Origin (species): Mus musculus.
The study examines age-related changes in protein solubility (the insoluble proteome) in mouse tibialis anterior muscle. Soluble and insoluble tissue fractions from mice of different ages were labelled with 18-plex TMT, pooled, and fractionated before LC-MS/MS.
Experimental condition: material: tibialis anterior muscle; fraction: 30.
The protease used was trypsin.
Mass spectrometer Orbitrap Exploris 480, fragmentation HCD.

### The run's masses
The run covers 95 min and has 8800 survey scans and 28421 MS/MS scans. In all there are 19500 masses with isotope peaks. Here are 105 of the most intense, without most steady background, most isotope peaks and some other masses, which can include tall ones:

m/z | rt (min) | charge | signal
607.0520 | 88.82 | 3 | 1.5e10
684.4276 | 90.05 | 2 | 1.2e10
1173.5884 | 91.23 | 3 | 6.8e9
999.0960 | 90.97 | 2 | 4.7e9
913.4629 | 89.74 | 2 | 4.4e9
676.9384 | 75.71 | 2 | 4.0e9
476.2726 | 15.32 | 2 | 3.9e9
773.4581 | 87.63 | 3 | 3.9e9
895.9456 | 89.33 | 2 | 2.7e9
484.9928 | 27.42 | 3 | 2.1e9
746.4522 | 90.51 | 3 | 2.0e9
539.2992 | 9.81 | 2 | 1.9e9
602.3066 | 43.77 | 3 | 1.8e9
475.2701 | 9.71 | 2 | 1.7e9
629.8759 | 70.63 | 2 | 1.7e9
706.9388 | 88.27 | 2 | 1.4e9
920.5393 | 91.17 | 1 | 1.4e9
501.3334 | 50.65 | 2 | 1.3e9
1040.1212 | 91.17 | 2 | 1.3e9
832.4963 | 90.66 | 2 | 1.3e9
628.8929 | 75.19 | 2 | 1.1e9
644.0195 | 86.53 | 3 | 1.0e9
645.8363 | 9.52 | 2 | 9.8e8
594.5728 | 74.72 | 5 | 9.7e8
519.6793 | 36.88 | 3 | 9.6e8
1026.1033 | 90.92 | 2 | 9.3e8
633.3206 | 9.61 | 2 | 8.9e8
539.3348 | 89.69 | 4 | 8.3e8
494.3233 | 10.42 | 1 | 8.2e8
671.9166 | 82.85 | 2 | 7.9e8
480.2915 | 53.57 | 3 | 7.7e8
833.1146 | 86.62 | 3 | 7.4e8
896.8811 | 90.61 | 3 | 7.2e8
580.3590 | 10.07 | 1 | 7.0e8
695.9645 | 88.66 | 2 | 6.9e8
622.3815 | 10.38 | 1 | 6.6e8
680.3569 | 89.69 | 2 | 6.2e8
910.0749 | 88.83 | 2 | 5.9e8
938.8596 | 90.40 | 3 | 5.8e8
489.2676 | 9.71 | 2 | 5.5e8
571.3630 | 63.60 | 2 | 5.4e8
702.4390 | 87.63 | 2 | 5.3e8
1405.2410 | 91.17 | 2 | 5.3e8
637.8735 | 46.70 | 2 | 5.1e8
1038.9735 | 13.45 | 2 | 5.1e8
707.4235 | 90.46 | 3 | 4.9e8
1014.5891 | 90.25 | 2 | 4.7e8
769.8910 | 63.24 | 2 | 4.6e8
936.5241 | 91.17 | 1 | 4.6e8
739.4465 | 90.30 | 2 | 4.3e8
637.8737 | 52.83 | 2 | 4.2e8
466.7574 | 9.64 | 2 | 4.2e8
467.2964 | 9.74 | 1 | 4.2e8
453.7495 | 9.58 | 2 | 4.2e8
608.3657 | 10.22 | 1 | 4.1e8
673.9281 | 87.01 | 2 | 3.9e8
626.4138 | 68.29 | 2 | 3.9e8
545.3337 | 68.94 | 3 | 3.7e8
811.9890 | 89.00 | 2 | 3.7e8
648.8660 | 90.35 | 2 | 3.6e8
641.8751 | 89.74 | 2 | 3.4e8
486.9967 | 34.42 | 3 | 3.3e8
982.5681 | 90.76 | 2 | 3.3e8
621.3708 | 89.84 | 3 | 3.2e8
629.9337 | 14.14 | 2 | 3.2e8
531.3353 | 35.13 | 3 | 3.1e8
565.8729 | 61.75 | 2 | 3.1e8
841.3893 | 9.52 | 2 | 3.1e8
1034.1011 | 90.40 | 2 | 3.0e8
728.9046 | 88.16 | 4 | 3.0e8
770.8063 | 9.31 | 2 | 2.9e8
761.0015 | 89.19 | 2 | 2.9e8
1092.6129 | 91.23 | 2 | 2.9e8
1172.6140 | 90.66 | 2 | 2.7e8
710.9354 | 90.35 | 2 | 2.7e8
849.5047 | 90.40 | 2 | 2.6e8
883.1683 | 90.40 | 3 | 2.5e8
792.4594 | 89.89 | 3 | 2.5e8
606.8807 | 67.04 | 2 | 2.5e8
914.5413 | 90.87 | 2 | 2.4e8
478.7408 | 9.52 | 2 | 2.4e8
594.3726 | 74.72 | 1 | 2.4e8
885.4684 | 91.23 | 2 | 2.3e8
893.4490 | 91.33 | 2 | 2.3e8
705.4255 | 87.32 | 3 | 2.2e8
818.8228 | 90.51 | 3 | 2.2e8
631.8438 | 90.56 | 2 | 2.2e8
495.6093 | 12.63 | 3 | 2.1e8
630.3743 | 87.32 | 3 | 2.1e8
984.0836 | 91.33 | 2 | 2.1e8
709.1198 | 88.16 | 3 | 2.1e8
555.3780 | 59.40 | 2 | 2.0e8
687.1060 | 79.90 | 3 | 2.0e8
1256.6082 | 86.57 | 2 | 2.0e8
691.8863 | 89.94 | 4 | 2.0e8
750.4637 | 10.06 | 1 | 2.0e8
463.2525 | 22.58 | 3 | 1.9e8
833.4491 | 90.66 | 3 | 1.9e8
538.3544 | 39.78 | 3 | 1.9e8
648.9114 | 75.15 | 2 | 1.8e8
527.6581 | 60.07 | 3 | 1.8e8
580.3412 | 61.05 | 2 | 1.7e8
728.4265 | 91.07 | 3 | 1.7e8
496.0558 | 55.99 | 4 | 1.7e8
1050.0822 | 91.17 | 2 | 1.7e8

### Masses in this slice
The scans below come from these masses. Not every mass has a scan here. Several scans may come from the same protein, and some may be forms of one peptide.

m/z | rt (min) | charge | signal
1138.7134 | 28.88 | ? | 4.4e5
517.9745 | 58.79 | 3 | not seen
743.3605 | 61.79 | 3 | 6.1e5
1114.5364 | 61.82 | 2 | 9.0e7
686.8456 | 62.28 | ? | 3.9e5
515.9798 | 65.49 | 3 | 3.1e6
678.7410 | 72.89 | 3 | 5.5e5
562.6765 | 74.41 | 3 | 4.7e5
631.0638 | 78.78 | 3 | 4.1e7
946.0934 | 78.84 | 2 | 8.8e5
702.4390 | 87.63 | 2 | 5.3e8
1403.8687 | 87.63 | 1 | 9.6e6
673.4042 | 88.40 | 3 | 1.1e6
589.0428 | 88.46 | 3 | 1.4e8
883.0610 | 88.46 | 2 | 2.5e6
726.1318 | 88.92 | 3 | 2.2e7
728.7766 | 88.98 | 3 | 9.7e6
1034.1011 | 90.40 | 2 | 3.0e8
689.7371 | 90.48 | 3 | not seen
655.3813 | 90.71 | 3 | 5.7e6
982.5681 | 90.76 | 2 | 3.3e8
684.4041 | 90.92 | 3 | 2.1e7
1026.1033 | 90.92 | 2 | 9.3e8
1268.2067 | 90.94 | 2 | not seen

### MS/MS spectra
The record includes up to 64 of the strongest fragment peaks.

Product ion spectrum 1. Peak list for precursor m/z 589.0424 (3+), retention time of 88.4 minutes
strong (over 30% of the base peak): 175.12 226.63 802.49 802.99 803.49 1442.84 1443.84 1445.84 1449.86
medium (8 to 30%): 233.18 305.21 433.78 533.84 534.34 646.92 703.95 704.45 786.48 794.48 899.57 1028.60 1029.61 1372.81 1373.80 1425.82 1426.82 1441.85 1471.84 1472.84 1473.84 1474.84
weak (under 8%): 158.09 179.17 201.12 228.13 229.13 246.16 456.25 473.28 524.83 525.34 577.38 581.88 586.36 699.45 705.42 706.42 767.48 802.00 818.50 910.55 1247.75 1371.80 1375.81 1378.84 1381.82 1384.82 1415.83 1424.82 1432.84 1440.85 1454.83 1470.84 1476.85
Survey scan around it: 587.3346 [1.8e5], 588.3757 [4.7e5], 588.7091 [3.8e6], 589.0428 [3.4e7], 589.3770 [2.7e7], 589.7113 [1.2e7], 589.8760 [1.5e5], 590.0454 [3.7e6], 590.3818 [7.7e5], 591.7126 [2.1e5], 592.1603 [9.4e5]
Ions assigned:
175.12 y1 +R
246.16 y2 +A
473.28 y4 +NI
586.36 y5 +L
699.45 y6 +I
786.48 y7 +S
899.57 y8 +I
1028.60 y9 +E
433.78 b2++ +(tmtpro)-K(tmtpro)E
533.84 b4++ +IS
646.92 b6++ +IL
703.95 b7++ +N
158.09 y1-NH3
229.13 y2-NH3
456.25 y4-NH3
524.83 b4-H2O++
305.21 cleaved tag
525.34 b4-H2O++ iso1
534.34 b4++ iso1
704.45 b7++ iso1
Ranked matches:
1. (tmtpro)-K(tmtpro)EISILNIAR (confidence 99%)
From: Titin (Ttn, A2ASS6)

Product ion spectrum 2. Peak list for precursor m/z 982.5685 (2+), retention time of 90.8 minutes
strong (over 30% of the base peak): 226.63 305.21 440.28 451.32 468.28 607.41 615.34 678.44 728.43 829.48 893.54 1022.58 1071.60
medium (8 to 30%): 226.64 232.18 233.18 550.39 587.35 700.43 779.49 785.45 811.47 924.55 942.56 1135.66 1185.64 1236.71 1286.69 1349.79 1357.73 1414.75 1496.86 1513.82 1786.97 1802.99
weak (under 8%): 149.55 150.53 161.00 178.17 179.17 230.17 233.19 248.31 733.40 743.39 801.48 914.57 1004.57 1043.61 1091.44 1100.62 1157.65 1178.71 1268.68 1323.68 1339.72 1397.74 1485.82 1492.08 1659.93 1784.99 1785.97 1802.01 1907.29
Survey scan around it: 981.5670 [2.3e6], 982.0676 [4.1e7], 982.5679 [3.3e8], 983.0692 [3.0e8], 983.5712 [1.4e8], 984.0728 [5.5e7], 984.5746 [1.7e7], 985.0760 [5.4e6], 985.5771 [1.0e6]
Ions assigned:
451.32 y1 +K(tmtpro)
550.39 y2 +V
607.41 y3 +G
678.44 y4 +A
779.49 y5 +T
893.54 y6 +N
1022.58 y7 +E
1135.66 y8 +L
1236.71 y9 +T
1349.79 y10 +L
1496.86 y11 +F
468.28 b1 +(tmtpro)-Y
615.34 b2 +F
728.43 b3 +L
829.48 b4 +T
942.56 b5 +L
1071.60 b6 +E
1185.64 b7 +N
1286.69 b8 +T
1357.73 b9 +A
1414.75 b10 +G
1513.82 b11 +V
1004.57 y7-H2O
811.47 b4-H2O
924.55 b5-H2O
1268.68 b8-H2O
1339.72 b9-H2O
440.28 a1
587.35 a2
700.43 a3
801.48 a4
914.57 a5
1043.61 a6
1157.65 a7
1485.82 a11
305.21 cleaved tag
Ranked matches:
1. (tmtpro)-YFLTLENTAGVK(tmtpro) (confidence 99%)
From: Titin (Ttn, A2ASS6)

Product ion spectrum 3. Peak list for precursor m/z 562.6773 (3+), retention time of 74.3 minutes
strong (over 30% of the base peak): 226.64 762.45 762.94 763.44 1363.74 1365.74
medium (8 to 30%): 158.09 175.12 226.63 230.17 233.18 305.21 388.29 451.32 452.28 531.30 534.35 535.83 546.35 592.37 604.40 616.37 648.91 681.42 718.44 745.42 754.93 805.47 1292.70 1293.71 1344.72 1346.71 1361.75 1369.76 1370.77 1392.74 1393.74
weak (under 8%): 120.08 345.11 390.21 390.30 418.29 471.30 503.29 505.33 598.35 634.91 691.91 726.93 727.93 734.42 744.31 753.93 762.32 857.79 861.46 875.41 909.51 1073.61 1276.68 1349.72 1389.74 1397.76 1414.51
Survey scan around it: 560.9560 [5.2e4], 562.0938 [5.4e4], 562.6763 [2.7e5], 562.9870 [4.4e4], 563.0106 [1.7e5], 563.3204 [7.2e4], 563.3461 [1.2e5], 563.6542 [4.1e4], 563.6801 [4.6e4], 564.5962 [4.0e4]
Ions assigned:
175.12 y1 +R
390.21 y3 +QS
503.29 y4 +I
616.37 y5 +L
745.42 y6 +E
452.28 b1 +(tmtpro)-F
471.30 b3++ +GK(tmtpro)
535.83 b4++ +E
592.37 b5++ +L
648.91 b6++ +I
158.09 y1-NH3
120.08 immonium F
305.21 cleaved tag
Ranked matches:
1. (tmtpro)-FGK(tmtpro)ELIQSR (confidence 90%)
From: Titin (Ttn, A2ASS6)

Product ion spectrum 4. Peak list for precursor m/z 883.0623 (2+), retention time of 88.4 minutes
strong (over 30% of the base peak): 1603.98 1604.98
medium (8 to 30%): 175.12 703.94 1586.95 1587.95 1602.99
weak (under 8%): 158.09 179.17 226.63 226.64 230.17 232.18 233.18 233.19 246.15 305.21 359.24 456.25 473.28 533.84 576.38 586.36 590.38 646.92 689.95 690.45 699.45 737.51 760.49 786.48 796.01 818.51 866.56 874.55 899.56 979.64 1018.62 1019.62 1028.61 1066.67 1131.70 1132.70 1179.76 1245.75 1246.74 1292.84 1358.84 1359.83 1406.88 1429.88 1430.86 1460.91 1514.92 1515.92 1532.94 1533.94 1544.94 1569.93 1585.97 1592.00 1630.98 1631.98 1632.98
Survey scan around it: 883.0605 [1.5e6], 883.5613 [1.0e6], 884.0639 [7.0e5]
Same neutral mass as scan 1, at another charge and at about the same time. Shared peaks include that scan's y1, y2, y4, y5, y6, y7, y8 and y9.
Ions assigned:
175.12 y1 +R
246.15 y2 +A
359.24 y3 +I
473.28 y4 +N
586.36 y5 +L
699.45 y6 +I
786.48 y7 +S
899.56 y8 +I
1028.61 y9 +E
737.51 b1 +(tmtpro)-K(tmtpro)
866.56 b2 +E
979.64 b3 +I
1066.67 b4 +S
1179.76 b5 +I
590.38 b5++
1292.84 b6 +L
646.92 b6++
1406.88 b7 +N
703.94 b7++
760.49 b8++ +I
796.01 b9++ +A
158.09 y1-NH3
456.25 y4-NH3
874.55 prec-NH3++
305.21 cleaved tag
Ranked matches:
1. (tmtpro)-K(tmtpro)EISILNIAR (confidence 99%)
From: Titin (Ttn, A2ASS6)

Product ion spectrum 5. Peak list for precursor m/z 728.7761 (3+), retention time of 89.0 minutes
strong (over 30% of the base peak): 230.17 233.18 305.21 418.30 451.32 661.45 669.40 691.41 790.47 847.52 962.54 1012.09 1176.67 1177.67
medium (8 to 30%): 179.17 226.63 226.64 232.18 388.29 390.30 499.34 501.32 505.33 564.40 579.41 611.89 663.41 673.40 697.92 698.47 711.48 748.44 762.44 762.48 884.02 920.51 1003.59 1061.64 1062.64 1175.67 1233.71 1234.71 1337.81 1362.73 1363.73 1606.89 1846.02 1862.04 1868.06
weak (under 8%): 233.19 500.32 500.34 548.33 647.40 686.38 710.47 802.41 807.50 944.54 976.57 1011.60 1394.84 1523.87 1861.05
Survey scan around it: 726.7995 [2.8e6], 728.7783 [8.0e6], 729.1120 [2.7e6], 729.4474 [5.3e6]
Ions assigned:
451.32 y1 +K(tmtpro)
564.40 y2 +L
661.45 y3 +P
847.52 y5 +GE
962.54 y6 +D
884.02 y10++
418.30 b1 +(tmtpro)-I
505.33 b2 +S
691.41 b3 +W
790.47 b4 +V
611.89 b5++ +K(tmtpro)
1337.81 b6 +D
669.40 b6++
1523.87 b8 +GE
762.44 b8++
944.54 y6-H2O
673.40 b3-H2O
390.30 a1
663.41 a3
762.48 a4
548.33 int(K(tmtpro)D)
647.40 int(VK(tmtpro)D)
305.21 cleaved tag
Ranked matches:
1. (tmtpro)-ISWVK(tmtpro)DGEPLK(tmtpro) (confidence 99%)
From: Titin (Ttn, A2ASS6)

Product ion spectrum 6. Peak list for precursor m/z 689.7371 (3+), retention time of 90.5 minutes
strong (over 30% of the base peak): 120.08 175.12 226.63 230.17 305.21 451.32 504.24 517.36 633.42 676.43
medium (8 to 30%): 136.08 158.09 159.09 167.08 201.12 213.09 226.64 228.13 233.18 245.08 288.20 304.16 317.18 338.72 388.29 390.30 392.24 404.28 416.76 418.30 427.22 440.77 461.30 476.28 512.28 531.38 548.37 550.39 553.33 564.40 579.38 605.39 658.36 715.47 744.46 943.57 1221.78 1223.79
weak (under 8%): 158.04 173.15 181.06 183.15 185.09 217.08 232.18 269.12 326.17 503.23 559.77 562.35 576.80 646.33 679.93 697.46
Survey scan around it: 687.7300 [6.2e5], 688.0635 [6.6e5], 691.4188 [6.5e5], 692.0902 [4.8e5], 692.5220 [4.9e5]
Ions assigned:
451.32 y1 +K(tmtpro)
579.38 y2 +Q
676.43 y3 +P
338.72 y3++
404.28 b1 +(tmtpro)-V
517.36 b2 +L
715.47 b4 +PT
943.57 b6 +ID
562.35 y2-NH3
697.46 b4-H2O
427.22 int(PTID)
305.21 cleaved tag
Ranked matches:
1. (tmtpro)-VLPTIDLSTM(ox)PQK(tmtpro) (confidence 99%)
From: Titin (Ttn, A2ASS6)

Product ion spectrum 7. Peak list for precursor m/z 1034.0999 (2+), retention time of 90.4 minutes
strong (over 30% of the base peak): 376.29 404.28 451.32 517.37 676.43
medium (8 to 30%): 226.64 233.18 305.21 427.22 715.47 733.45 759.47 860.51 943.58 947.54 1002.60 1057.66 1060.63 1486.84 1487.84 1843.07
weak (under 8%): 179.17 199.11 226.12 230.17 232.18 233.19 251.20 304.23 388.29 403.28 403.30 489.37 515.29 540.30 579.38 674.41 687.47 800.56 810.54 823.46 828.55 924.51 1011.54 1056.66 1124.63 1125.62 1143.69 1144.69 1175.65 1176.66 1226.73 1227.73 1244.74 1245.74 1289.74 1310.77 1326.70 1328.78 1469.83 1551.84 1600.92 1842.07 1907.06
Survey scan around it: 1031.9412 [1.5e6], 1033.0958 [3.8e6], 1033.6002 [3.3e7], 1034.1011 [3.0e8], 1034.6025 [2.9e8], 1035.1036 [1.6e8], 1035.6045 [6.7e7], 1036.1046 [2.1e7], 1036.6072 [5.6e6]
Same neutral mass as scan 6, in a different charge state and at about the same time. Recurring here: that scan's b1, b2, b4, b6, y1, y2 and y3.
Ions assigned:
451.32 y1 +K(tmtpro)
579.38 y2 +Q
676.43 y3 +P
823.46 y4 +M(ox)
924.51 y5 +T
1011.54 y6 +S
1124.63 y7 +L
404.28 b1 +(tmtpro)-V
517.37 b2 +L
715.47 b4 +PT
828.55 b5 +I
943.58 b6 +D
1056.66 b7 +L
1143.69 b8 +S
1244.74 b9 +T
759.47 y4-CH4SO
860.51 y5-CH4SO
947.54 y6-CH4SO
1060.63 y7-CH4SO
1175.65 y8-CH4SO
1486.84 y11-CH4SO
810.54 b5-H2O
1226.73 b9-H2O
376.29 a1
489.37 a2
687.47 a4
800.56 a5
199.11 int(PT)
226.12 int(PQ)
427.22 int(PTID)
540.30 int(PTIDL)
305.21 cleaved tag
1057.66 b7 iso1
1176.66 y8-CH4SO iso1
1245.74 b9 iso1
Ranked matches:
1. (tmtpro)-VLPTIDLSTM(ox)PQK(tmtpro) (confidence 99%)
From: Titin (Ttn, A2ASS6)

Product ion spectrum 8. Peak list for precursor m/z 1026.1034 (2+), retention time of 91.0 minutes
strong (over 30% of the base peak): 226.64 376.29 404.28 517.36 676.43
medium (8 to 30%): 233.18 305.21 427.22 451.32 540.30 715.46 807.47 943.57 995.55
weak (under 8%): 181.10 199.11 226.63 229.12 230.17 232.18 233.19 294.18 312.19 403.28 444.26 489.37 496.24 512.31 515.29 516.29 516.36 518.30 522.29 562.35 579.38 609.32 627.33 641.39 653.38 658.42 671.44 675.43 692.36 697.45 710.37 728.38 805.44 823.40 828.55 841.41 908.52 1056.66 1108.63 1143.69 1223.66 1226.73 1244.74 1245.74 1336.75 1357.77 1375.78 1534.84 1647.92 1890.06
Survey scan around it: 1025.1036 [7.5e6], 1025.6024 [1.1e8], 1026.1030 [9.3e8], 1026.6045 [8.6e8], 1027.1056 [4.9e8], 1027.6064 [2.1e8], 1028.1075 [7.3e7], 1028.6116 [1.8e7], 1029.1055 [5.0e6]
Compared with scan 7, this peptide measures about 15.99 Da lighter. Recurring here: scan 7's b5, b6, b7, b8, b9, y1, y2 and y3. Shifted by that mass: scan 7's y4 to 807.47, y5 to 908.52, y6 to 995.55, y7 to 1108.63.
Ions assigned:
451.32 y1 +K(tmtpro)
579.38 y2 +Q
676.43 y3 +P
807.47 y4 +M
908.52 y5 +T
995.55 y6 +S
1108.63 y7 +L
1223.66 y8 +D
1336.75 y9 +I
1534.84 y11 +PT
1647.92 y12 +L
404.28 b1 +(tmtpro)-V
517.36 b2 +L
715.46 b4 +PT
828.55 b5 +I
943.57 b6 +D
1056.66 b7 +L
1143.69 b8 +S
1244.74 b9 +T
1375.78 b10 +M
562.35 y2-NH3
658.42 y3-H2O
697.45 b4-H2O
1226.73 b9-H2O
1357.77 b10-H2O
376.29 a1
489.37 a2
181.10 int(PT-H2O)
199.11 int(PT)
229.12 int(ID)
294.18 int(LPT-H2O)
312.19 int(LPT)
427.22 int(PTID)
540.30 int(PTIDL)
627.33 int(PTIDLS)
305.21 cleaved tag
1245.74 b9 iso1
Ranked matches:
1. (tmtpro)-VLPTIDLSTMPQK(tmtpro) (confidence 99%)
From: Titin (Ttn, A2ASS6)

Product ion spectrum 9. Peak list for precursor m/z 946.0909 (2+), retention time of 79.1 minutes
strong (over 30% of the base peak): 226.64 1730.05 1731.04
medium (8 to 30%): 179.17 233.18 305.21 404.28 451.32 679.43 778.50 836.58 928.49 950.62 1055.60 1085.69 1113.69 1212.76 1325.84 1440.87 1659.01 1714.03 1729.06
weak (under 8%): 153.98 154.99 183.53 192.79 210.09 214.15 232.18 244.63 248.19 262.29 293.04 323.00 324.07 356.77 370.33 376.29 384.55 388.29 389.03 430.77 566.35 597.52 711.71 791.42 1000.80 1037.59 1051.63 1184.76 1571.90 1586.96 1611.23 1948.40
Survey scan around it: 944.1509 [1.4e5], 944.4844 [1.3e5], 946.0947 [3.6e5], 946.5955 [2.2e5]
Ions assigned:
451.32 y1 +K(tmtpro)
566.35 y2 +D
679.43 y3 +I
778.50 y4 +V
1055.60 y6 +NY
404.28 b1 +(tmtpro)-V
836.58 b2 +K(tmtpro)
950.62 b3 +N
1113.69 b4 +Y
1212.76 b5 +V
1325.84 b6 +I
1440.87 b7 +D
1037.59 y6-H2O
376.29 a1
1085.69 a4
1184.76 a5
305.21 cleaved tag
Ranked matches:
1. (tmtpro)-VK(tmtpro)NYVIDK(tmtpro) (confidence 99%)
From: Titin (Ttn, A2ASS6)

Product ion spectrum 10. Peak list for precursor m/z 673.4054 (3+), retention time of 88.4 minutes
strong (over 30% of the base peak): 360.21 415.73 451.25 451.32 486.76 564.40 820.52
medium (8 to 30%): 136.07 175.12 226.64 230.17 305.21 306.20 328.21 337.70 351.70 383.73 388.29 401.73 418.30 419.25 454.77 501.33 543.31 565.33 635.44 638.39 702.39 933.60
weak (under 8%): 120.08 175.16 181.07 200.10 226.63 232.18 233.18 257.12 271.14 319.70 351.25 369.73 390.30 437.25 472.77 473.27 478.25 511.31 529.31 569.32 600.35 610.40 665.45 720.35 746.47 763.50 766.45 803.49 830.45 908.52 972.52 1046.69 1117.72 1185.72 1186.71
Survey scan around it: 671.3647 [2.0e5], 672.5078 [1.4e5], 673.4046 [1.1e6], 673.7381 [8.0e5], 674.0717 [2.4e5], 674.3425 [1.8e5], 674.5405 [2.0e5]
Ions assigned:
451.32 y1 +K(tmtpro)
564.40 y2 +L
635.44 y3 +A
763.50 y4 +Q
820.52 y5 +G
933.60 y6 +L
1046.69 y7 +L
1117.72 y8 +A
418.30 b1 +(tmtpro)-L
565.33 b2 +M(ox)
702.39 b3 +H
351.70 b3++
830.45 b4 +Q
415.73 b4++
451.25 b5++ +A
972.52 b6 +A
486.76 b6++
543.31 b7++ +L
746.47 y4-NH3
803.49 y5-NH3
501.33 b2-CH4SO
638.39 b3-CH4SO
766.45 b4-CH4SO
908.52 b6-CH4SO
478.25 b6-NH3++
390.30 a1
200.10 int(QA)
257.12 int(GQA)
271.14 int(QAA)
305.21 cleaved tag
Ranked matches:
1. (tmtpro)-LM(ox)HQAALLGQALK(tmtpro) (confidence 99%)
From: Thioredoxin reductase 1, cytoplasmic (Txnrd1, Q9JMH6)

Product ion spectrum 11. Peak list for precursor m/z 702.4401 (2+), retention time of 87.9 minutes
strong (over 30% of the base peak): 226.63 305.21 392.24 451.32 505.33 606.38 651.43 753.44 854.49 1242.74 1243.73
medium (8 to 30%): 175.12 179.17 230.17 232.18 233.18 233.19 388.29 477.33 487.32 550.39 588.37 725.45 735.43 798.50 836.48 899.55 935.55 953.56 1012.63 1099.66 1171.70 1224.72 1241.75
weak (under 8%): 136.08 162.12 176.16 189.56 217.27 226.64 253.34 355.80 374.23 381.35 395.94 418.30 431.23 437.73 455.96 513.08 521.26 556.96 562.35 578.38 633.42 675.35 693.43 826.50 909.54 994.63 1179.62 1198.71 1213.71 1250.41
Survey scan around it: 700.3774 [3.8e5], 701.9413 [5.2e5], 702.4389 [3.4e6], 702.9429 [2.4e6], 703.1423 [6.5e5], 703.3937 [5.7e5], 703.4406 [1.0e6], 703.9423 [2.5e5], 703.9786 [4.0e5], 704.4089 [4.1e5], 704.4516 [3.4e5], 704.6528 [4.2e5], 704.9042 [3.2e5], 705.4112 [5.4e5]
Ions assigned:
451.32 y1 +K(tmtpro)
550.39 y2 +V
651.43 y3 +T
798.50 y4 +F
899.55 y5 +T
1012.63 y6 +I
392.24 b1 +(tmtpro)-S
505.33 b2 +I
606.38 b3 +T
753.44 b4 +F
854.49 b5 +T
953.56 b6 +V
633.42 y3-H2O
994.63 y6-H2O
487.32 b2-H2O
588.37 b3-H2O
735.43 b4-H2O
836.48 b5-H2O
935.55 b6-H2O
477.33 a2
578.38 a3
725.45 a4
826.50 a5
693.43 prec-H2O++
305.21 cleaved tag
Ranked matches:
1. (tmtpro)-SITFTVK(tmtpro) (confidence 99%)
From: Titin (Ttn, A2ASS6)

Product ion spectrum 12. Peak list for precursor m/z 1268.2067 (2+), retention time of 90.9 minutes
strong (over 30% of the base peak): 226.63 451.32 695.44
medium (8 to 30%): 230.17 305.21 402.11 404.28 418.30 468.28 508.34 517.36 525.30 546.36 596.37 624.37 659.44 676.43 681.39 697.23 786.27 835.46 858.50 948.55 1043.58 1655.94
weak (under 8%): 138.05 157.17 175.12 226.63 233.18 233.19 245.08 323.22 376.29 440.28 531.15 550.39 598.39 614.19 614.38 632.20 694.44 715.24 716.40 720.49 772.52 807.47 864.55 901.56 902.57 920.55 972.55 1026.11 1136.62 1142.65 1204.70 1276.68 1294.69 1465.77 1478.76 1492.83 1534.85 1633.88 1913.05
Ions assigned:
451.32 y1 +K(tmtpro)
598.39 y2 +F
695.44 y3 +P
858.50 y4 +Y
972.55 y5 +N
1043.58 y6 +A
1142.65 y7 +V
468.28 b1 +(tmtpro)-Y
525.30 b2 +G
624.37 b3 +V
681.39 b4 +G
835.46 b6 +PG
948.55 b7 +I
1136.62 b9 +TS
1294.69 b11 +AS
1492.83 b13 +VV
1276.68 b11-H2O
440.28 a1
596.37 a3
807.47 a6
920.55 a7
305.21 cleaved tag
Ranked matches:
1. (tmtpro)-YGVGPGITSASVVANYPFK(tmtpro) (confidence 99%)
From: Titin (Ttn, A2ASS6)

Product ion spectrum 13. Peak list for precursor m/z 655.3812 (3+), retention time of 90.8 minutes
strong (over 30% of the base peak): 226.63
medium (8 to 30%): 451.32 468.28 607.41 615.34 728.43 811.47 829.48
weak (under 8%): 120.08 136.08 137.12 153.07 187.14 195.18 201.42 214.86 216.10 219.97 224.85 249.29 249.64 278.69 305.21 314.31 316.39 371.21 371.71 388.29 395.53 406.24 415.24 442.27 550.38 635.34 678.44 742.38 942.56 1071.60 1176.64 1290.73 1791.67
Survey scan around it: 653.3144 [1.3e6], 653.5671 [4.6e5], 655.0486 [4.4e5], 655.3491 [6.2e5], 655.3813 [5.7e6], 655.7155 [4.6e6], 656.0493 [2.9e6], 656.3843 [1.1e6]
Same neutral mass as scan 2, in a different charge state and at about the same time. The peaks in common include that scan's b3, b4, b5, b6, y1, y2, y3 and y4.
Ions assigned:
451.32 y1 +K(tmtpro)
550.38 y2 +V
607.41 y3 +G
678.44 y4 +A
468.28 b1 +(tmtpro)-Y
615.34 b2 +F
728.43 b3 +L
829.48 b4 +T
942.56 b5 +L
1071.60 b6 +E
811.47 b4-H2O
120.08 immonium F
136.08 immonium Y
305.21 cleaved tag
Ranked matches:
1. (tmtpro)-YFLTLENTAGVK(tmtpro) (confidence 99%)
From: Titin (Ttn, A2ASS6)

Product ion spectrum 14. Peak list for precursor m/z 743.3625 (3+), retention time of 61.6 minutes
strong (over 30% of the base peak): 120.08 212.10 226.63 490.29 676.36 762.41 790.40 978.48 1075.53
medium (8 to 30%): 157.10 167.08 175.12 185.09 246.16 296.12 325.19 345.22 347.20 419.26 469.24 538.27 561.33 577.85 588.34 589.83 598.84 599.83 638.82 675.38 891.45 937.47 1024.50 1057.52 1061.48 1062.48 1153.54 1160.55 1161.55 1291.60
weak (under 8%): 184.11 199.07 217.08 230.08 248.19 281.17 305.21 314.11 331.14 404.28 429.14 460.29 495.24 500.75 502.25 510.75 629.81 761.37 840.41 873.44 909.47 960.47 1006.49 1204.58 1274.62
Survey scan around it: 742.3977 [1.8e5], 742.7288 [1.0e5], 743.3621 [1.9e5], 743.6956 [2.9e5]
Ions assigned:
175.12 y1 +R
246.16 y2 +A
347.20 y3 +T
460.29 y4 +I
588.34 y6 +GA
675.38 y7 +S
762.41 y8 +S
891.45 y9 +E
978.48 y10 +S
1075.53 y11 +P
538.27 y11++
1204.58 y12 +E
1291.60 y13 +S
419.26 b1 +(tmtpro)-N
490.29 b2 +A
561.33 b3 +A
676.36 b4 +D
790.40 b5 +N
937.47 b6 +F
1024.50 b7 +S
1153.54 b8 +E
873.44 y9-H2O
960.47 y10-H2O
1057.52 y11-H2O
1006.49 b7-H2O
909.47 a6
157.10 int(PS-CO)
167.08 int(PS-H2O)
185.09 int(PS)
199.07 int(SE-H2O)
217.08 int(SE)
230.08 int(DN)
120.08 immonium F
305.21 cleaved tag
Ranked matches:
1. (tmtpro)-NAADNFSEPSESSGAITAR (confidence 99%)
From: Titin (Ttn, A2ASS6)

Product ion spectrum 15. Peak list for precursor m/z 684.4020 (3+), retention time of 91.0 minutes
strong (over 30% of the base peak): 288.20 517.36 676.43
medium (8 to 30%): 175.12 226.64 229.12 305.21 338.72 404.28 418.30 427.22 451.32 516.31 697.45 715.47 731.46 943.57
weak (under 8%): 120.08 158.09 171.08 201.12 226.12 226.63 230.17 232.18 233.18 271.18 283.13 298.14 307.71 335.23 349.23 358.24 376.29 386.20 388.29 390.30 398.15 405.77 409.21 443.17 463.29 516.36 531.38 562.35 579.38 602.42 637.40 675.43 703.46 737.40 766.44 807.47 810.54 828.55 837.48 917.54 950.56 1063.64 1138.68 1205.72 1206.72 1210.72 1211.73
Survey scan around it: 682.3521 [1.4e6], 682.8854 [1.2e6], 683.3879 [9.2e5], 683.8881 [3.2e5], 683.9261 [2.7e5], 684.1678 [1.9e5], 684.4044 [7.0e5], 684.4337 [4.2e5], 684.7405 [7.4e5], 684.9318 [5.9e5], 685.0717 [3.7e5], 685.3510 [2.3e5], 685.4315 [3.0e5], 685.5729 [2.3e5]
The same neutral mass as scan 8, in a different charge state and at about the same time. The peaks in common include that scan's b2, b4, b5, b6, y1, y2, y3 and y4.
Ions assigned:
451.32 y1 +K(tmtpro)
579.38 y2 +Q
676.43 y3 +P
338.72 y3++
807.47 y4 +M
404.28 b1 +(tmtpro)-V
517.36 b2 +L
715.47 b4 +PT
828.55 b5 +I
943.57 b6 +D
562.35 y2-NH3
697.45 b4-H2O
810.54 b5-H2O
376.29 a1
427.22 int(PTID)
305.21 cleaved tag
Ranked matches:
1. (tmtpro)-VLPTIDLSTMPQK(tmtpro) (confidence 99%)
From: Titin (Ttn, A2ASS6)

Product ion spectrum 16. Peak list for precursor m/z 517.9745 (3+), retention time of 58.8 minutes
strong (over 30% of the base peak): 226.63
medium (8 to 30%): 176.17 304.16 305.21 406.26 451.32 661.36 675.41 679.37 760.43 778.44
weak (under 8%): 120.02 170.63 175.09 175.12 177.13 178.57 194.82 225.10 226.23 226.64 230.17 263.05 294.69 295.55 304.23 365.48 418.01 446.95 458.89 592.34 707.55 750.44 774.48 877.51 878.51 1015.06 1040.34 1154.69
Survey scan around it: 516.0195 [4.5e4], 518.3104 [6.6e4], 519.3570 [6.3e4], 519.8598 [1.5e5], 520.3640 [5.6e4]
Ions assigned:
451.32 y1 +K(tmtpro)
294.69 y2++ +H
675.41 y3 +S
774.48 y4 +V
406.26 b1 +(tmtpro)-T
592.34 b2 +W
679.37 b3 +S
778.44 b4 +V
877.51 b5 +V
661.36 b3-H2O
760.43 b4-H2O
750.44 a4
305.21 cleaved tag
Ranked matches:
1. (tmtpro)-TWSVVSHK(tmtpro) (confidence 99%)
From: Titin (Ttn, A2ASS6)

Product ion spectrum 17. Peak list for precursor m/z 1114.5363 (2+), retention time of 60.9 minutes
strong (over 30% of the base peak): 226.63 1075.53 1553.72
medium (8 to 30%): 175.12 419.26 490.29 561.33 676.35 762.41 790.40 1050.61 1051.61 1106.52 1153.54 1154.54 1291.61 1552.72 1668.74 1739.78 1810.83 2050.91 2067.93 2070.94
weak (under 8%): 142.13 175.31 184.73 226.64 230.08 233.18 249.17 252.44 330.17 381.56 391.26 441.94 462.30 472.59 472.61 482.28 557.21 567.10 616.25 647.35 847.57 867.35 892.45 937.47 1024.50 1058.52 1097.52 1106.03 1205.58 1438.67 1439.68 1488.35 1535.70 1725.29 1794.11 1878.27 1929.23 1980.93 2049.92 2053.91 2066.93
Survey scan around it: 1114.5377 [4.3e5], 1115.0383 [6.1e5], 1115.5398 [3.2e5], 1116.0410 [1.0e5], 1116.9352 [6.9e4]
Same neutral mass as scan 14, in a different charge state. Shared peaks include scan 14's b5, b6, b7, b8, y1, y8, y11 and y13.
Ions assigned:
175.12 y1 +R
762.41 y8
1075.53 y11 +PSE
1291.61 y13 +SE
1438.67 y14 +F
1552.72 y15 +N
419.26 b1 +(tmtpro)-N
490.29 b2 +A
561.33 b3 +A
676.35 b4 +D
790.40 b5 +N
937.47 b6 +F
1024.50 b7 +S
1153.54 b8 +E
330.17 y3-NH3
391.26 a1
462.30 a2
1106.03 prec-NH3++
1154.54 b8 iso1
1439.68 y14 iso1
Ranked matches:
1. (tmtpro)-NAADNFSEPSESSGAITAR (confidence 99%)
From: Titin (Ttn, A2ASS6)

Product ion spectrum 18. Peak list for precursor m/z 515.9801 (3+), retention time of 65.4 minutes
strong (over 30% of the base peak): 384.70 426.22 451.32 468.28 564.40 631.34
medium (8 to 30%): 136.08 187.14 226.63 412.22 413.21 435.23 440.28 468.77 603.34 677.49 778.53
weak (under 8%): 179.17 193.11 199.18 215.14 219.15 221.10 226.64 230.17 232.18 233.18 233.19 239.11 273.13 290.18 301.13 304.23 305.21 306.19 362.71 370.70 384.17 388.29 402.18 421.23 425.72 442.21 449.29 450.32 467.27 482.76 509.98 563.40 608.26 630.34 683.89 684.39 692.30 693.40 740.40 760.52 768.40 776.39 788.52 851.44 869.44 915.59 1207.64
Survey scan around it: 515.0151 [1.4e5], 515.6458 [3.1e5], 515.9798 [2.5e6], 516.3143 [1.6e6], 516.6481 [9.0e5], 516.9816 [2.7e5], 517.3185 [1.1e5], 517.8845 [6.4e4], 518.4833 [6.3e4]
Ions assigned:
451.32 y1 +K(tmtpro)
564.40 y2 +I
677.49 y3 +L
778.53 y4 +T
915.59 y5 +H
468.28 b1 +(tmtpro)-Y
631.34 b2 +Y
768.40 b3 +H
384.70 b3++
869.44 b4 +T
435.23 b4++
760.52 y4-H2O
449.29 y5-H2O++
851.44 b4-H2O
426.22 b4-H2O++
482.76 b5-H2O++
440.28 a1
603.34 a2
740.40 a3
509.98 prec-H2O+++
187.14 int(TL-CO)
215.14 int(TL)
221.10 int(HT-H2O)
239.11 int(HT)
273.13 int(YH-CO)
301.13 int(YH)
384.17 int(YHT-H2O)
402.18 int(YHT)
136.08 immonium Y
305.21 cleaved tag
Ranked matches:
1. (tmtpro)-YYHTLIK(tmtpro) (confidence 99%)
From: Titin (Ttn, A2ASS6)

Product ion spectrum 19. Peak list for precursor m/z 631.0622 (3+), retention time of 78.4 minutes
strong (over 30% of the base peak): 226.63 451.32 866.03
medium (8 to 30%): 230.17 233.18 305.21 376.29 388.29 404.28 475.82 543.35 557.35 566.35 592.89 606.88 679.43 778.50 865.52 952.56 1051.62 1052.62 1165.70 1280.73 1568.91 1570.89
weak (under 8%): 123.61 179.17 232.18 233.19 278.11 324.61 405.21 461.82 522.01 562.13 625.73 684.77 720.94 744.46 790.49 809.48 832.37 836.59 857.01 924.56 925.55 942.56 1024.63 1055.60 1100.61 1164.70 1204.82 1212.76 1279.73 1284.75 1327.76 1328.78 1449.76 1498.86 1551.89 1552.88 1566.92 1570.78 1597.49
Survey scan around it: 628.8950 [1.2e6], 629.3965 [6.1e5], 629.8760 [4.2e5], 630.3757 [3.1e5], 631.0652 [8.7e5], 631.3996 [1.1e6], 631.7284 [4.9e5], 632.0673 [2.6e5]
The same neutral mass as scan 9, at another charge. Recurring here: scan 9's b1, b2, b5, y1, y2, y3, y4 and y6.
Ions assigned:
451.32 y1 +K(tmtpro)
566.35 y2 +D
679.43 y3 +I
778.50 y4 +V
1055.60 y6 +NY
744.46 y7++ +K(tmtpro)
404.28 b1 +(tmtpro)-V
836.59 b2 +K(tmtpro)
475.82 b3++ +N
557.35 b4++ +Y
1212.76 b5 +V
606.88 b5++
720.94 b7++ +ID
376.29 a1
809.48 int(K(tmtpro)NYV)
305.21 cleaved tag
Ranked matches:
1. (tmtpro)-VK(tmtpro)NYVIDK(tmtpro) (confidence 99%)
From: Titin (Ttn, A2ASS6)

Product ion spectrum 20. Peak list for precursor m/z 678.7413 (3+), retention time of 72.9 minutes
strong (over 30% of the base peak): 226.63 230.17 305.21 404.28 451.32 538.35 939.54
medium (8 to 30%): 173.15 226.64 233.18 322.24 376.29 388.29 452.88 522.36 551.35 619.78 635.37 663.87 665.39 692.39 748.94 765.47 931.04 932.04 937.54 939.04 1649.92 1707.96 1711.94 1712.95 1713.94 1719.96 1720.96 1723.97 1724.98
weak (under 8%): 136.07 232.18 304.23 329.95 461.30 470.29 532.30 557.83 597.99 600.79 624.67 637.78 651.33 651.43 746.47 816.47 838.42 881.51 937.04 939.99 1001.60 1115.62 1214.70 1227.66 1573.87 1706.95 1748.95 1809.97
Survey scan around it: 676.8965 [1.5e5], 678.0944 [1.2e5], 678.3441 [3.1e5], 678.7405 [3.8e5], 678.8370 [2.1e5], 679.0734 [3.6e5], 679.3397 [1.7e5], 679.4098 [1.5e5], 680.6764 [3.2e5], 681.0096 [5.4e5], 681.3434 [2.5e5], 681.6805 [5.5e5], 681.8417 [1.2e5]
Ions assigned:
451.32 y1 +K(tmtpro)
538.35 y2 +S
651.43 y3 +I
765.47 y4 +N
404.28 b1 +(tmtpro)-V
551.35 b2 +F
665.39 b3 +N
635.37 b6++ +GK(tmtpro)D
692.39 b7++ +N
748.94 b8++ +I
376.29 a1
305.21 cleaved tag
Ranked matches:
1. (tmtpro)-VFNGK(tmtpro)DNISK(tmtpro) (confidence 99%)
From: Platelet glycoprotein 4 (Cd36, Q08857)

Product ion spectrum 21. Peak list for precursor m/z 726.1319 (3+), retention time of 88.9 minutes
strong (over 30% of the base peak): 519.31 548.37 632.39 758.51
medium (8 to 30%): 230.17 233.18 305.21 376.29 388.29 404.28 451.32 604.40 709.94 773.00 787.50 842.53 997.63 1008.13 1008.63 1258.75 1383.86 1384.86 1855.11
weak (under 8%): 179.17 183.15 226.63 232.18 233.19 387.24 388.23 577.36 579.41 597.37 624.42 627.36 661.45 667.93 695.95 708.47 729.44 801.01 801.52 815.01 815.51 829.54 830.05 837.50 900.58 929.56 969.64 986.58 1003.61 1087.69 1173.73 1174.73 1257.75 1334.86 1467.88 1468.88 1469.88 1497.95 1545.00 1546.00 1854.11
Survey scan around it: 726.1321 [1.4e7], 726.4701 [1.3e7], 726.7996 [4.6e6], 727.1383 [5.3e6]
Ions assigned:
451.32 y1 +K(tmtpro)
548.37 y2 +P
661.45 y3 +L
758.51 y4 +P
624.42 y6++ +GK(tmtpro)
1334.86 y7 +S
667.93 y7++
1545.00 y9 +PI
773.00 y9++
829.54 y10++ +I
404.28 b1 +(tmtpro)-V
519.31 b2 +D
632.39 b3 +I
729.44 b4 +P
842.53 b5 +I
929.56 b6 +S
986.58 b7 +G
709.94 b8++ +K(tmtpro)
815.01 b10++ +PL
376.29 a1
604.40 a3
577.36 int(SGK(tmtpro))
787.50 int(PISGK(tmtpro))
305.21 cleaved tag
815.51 b10++ iso1
830.05 y10++ iso1
1546.00 y9 iso1
Ranked matches:
1. (tmtpro)-VDIPISGK(tmtpro)PLPK(tmtpro) (confidence 99%)
From: Titin (Ttn, A2ASS6)

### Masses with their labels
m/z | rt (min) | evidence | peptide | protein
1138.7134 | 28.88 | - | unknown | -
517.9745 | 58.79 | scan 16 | (tmtpro)-TWSVVSHK(tmtpro) | Ttn
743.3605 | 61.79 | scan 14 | (tmtpro)-NAADNFSEPSESSGAITAR | Ttn
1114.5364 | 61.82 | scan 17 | (tmtpro)-NAADNFSEPSESSGAITAR | Ttn
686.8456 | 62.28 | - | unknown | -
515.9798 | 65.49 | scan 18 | (tmtpro)-YYHTLIK(tmtpro) | Ttn
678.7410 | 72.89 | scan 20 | (tmtpro)-VFNGK(tmtpro)DNISK(tmtpro) | Cd36
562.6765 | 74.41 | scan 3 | (tmtpro)-FGK(tmtpro)ELIQSR | Ttn
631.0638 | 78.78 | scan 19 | (tmtpro)-VK(tmtpro)NYVIDK(tmtpro) | Ttn
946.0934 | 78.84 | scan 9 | (tmtpro)-VK(tmtpro)NYVIDK(tmtpro) | Ttn
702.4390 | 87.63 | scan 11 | (tmtpro)-SITFTVK(tmtpro) | Ttn
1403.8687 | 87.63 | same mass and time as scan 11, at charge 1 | (tmtpro)-SITFTVK(tmtpro) | Ttn
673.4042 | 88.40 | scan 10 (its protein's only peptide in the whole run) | (tmtpro)-LM(ox)HQAALLGQALK(tmtpro) | Txnrd1 (rests on one peptide)
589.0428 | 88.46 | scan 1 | (tmtpro)-K(tmtpro)EISILNIAR | Ttn
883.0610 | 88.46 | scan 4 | (tmtpro)-K(tmtpro)EISILNIAR | Ttn
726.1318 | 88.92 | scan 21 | (tmtpro)-VDIPISGK(tmtpro)PLPK(tmtpro) | Ttn
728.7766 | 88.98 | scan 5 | (tmtpro)-ISWVK(tmtpro)DGEPLK(tmtpro) | Ttn
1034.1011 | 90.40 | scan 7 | (tmtpro)-VLPTIDLSTM(ox)PQK(tmtpro) | Ttn
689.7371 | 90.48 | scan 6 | (tmtpro)-VLPTIDLSTM(ox)PQK(tmtpro) | Ttn
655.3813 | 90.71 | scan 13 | (tmtpro)-YFLTLENTAGVK(tmtpro) | Ttn
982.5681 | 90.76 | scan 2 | (tmtpro)-YFLTLENTAGVK(tmtpro) | Ttn
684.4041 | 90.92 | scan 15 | (tmtpro)-VLPTIDLSTMPQK(tmtpro) | Ttn
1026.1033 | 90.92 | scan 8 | (tmtpro)-VLPTIDLSTMPQK(tmtpro) | Ttn
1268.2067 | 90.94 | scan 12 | (tmtpro)-YGVGPGITSASVVANYPFK(tmtpro) | Ttn

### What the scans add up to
- Scans 1, 2, 3, 4, 5, 6, 7, 8, 9, 11, 12, 13, 14, 15, 16, 17, 18, 19 and 21: 12 peptides of Titin (Ttn, A2ASS6). These scans cover residues 23028-23046, 25936-25943, 26132-26142, 26470-26488, 28285-28296, 29200-29207, 30227-30233, 30507-30518, 31523-31535, 32358-32366, 33083-33092 and 33314-33320 of its 35213 residues.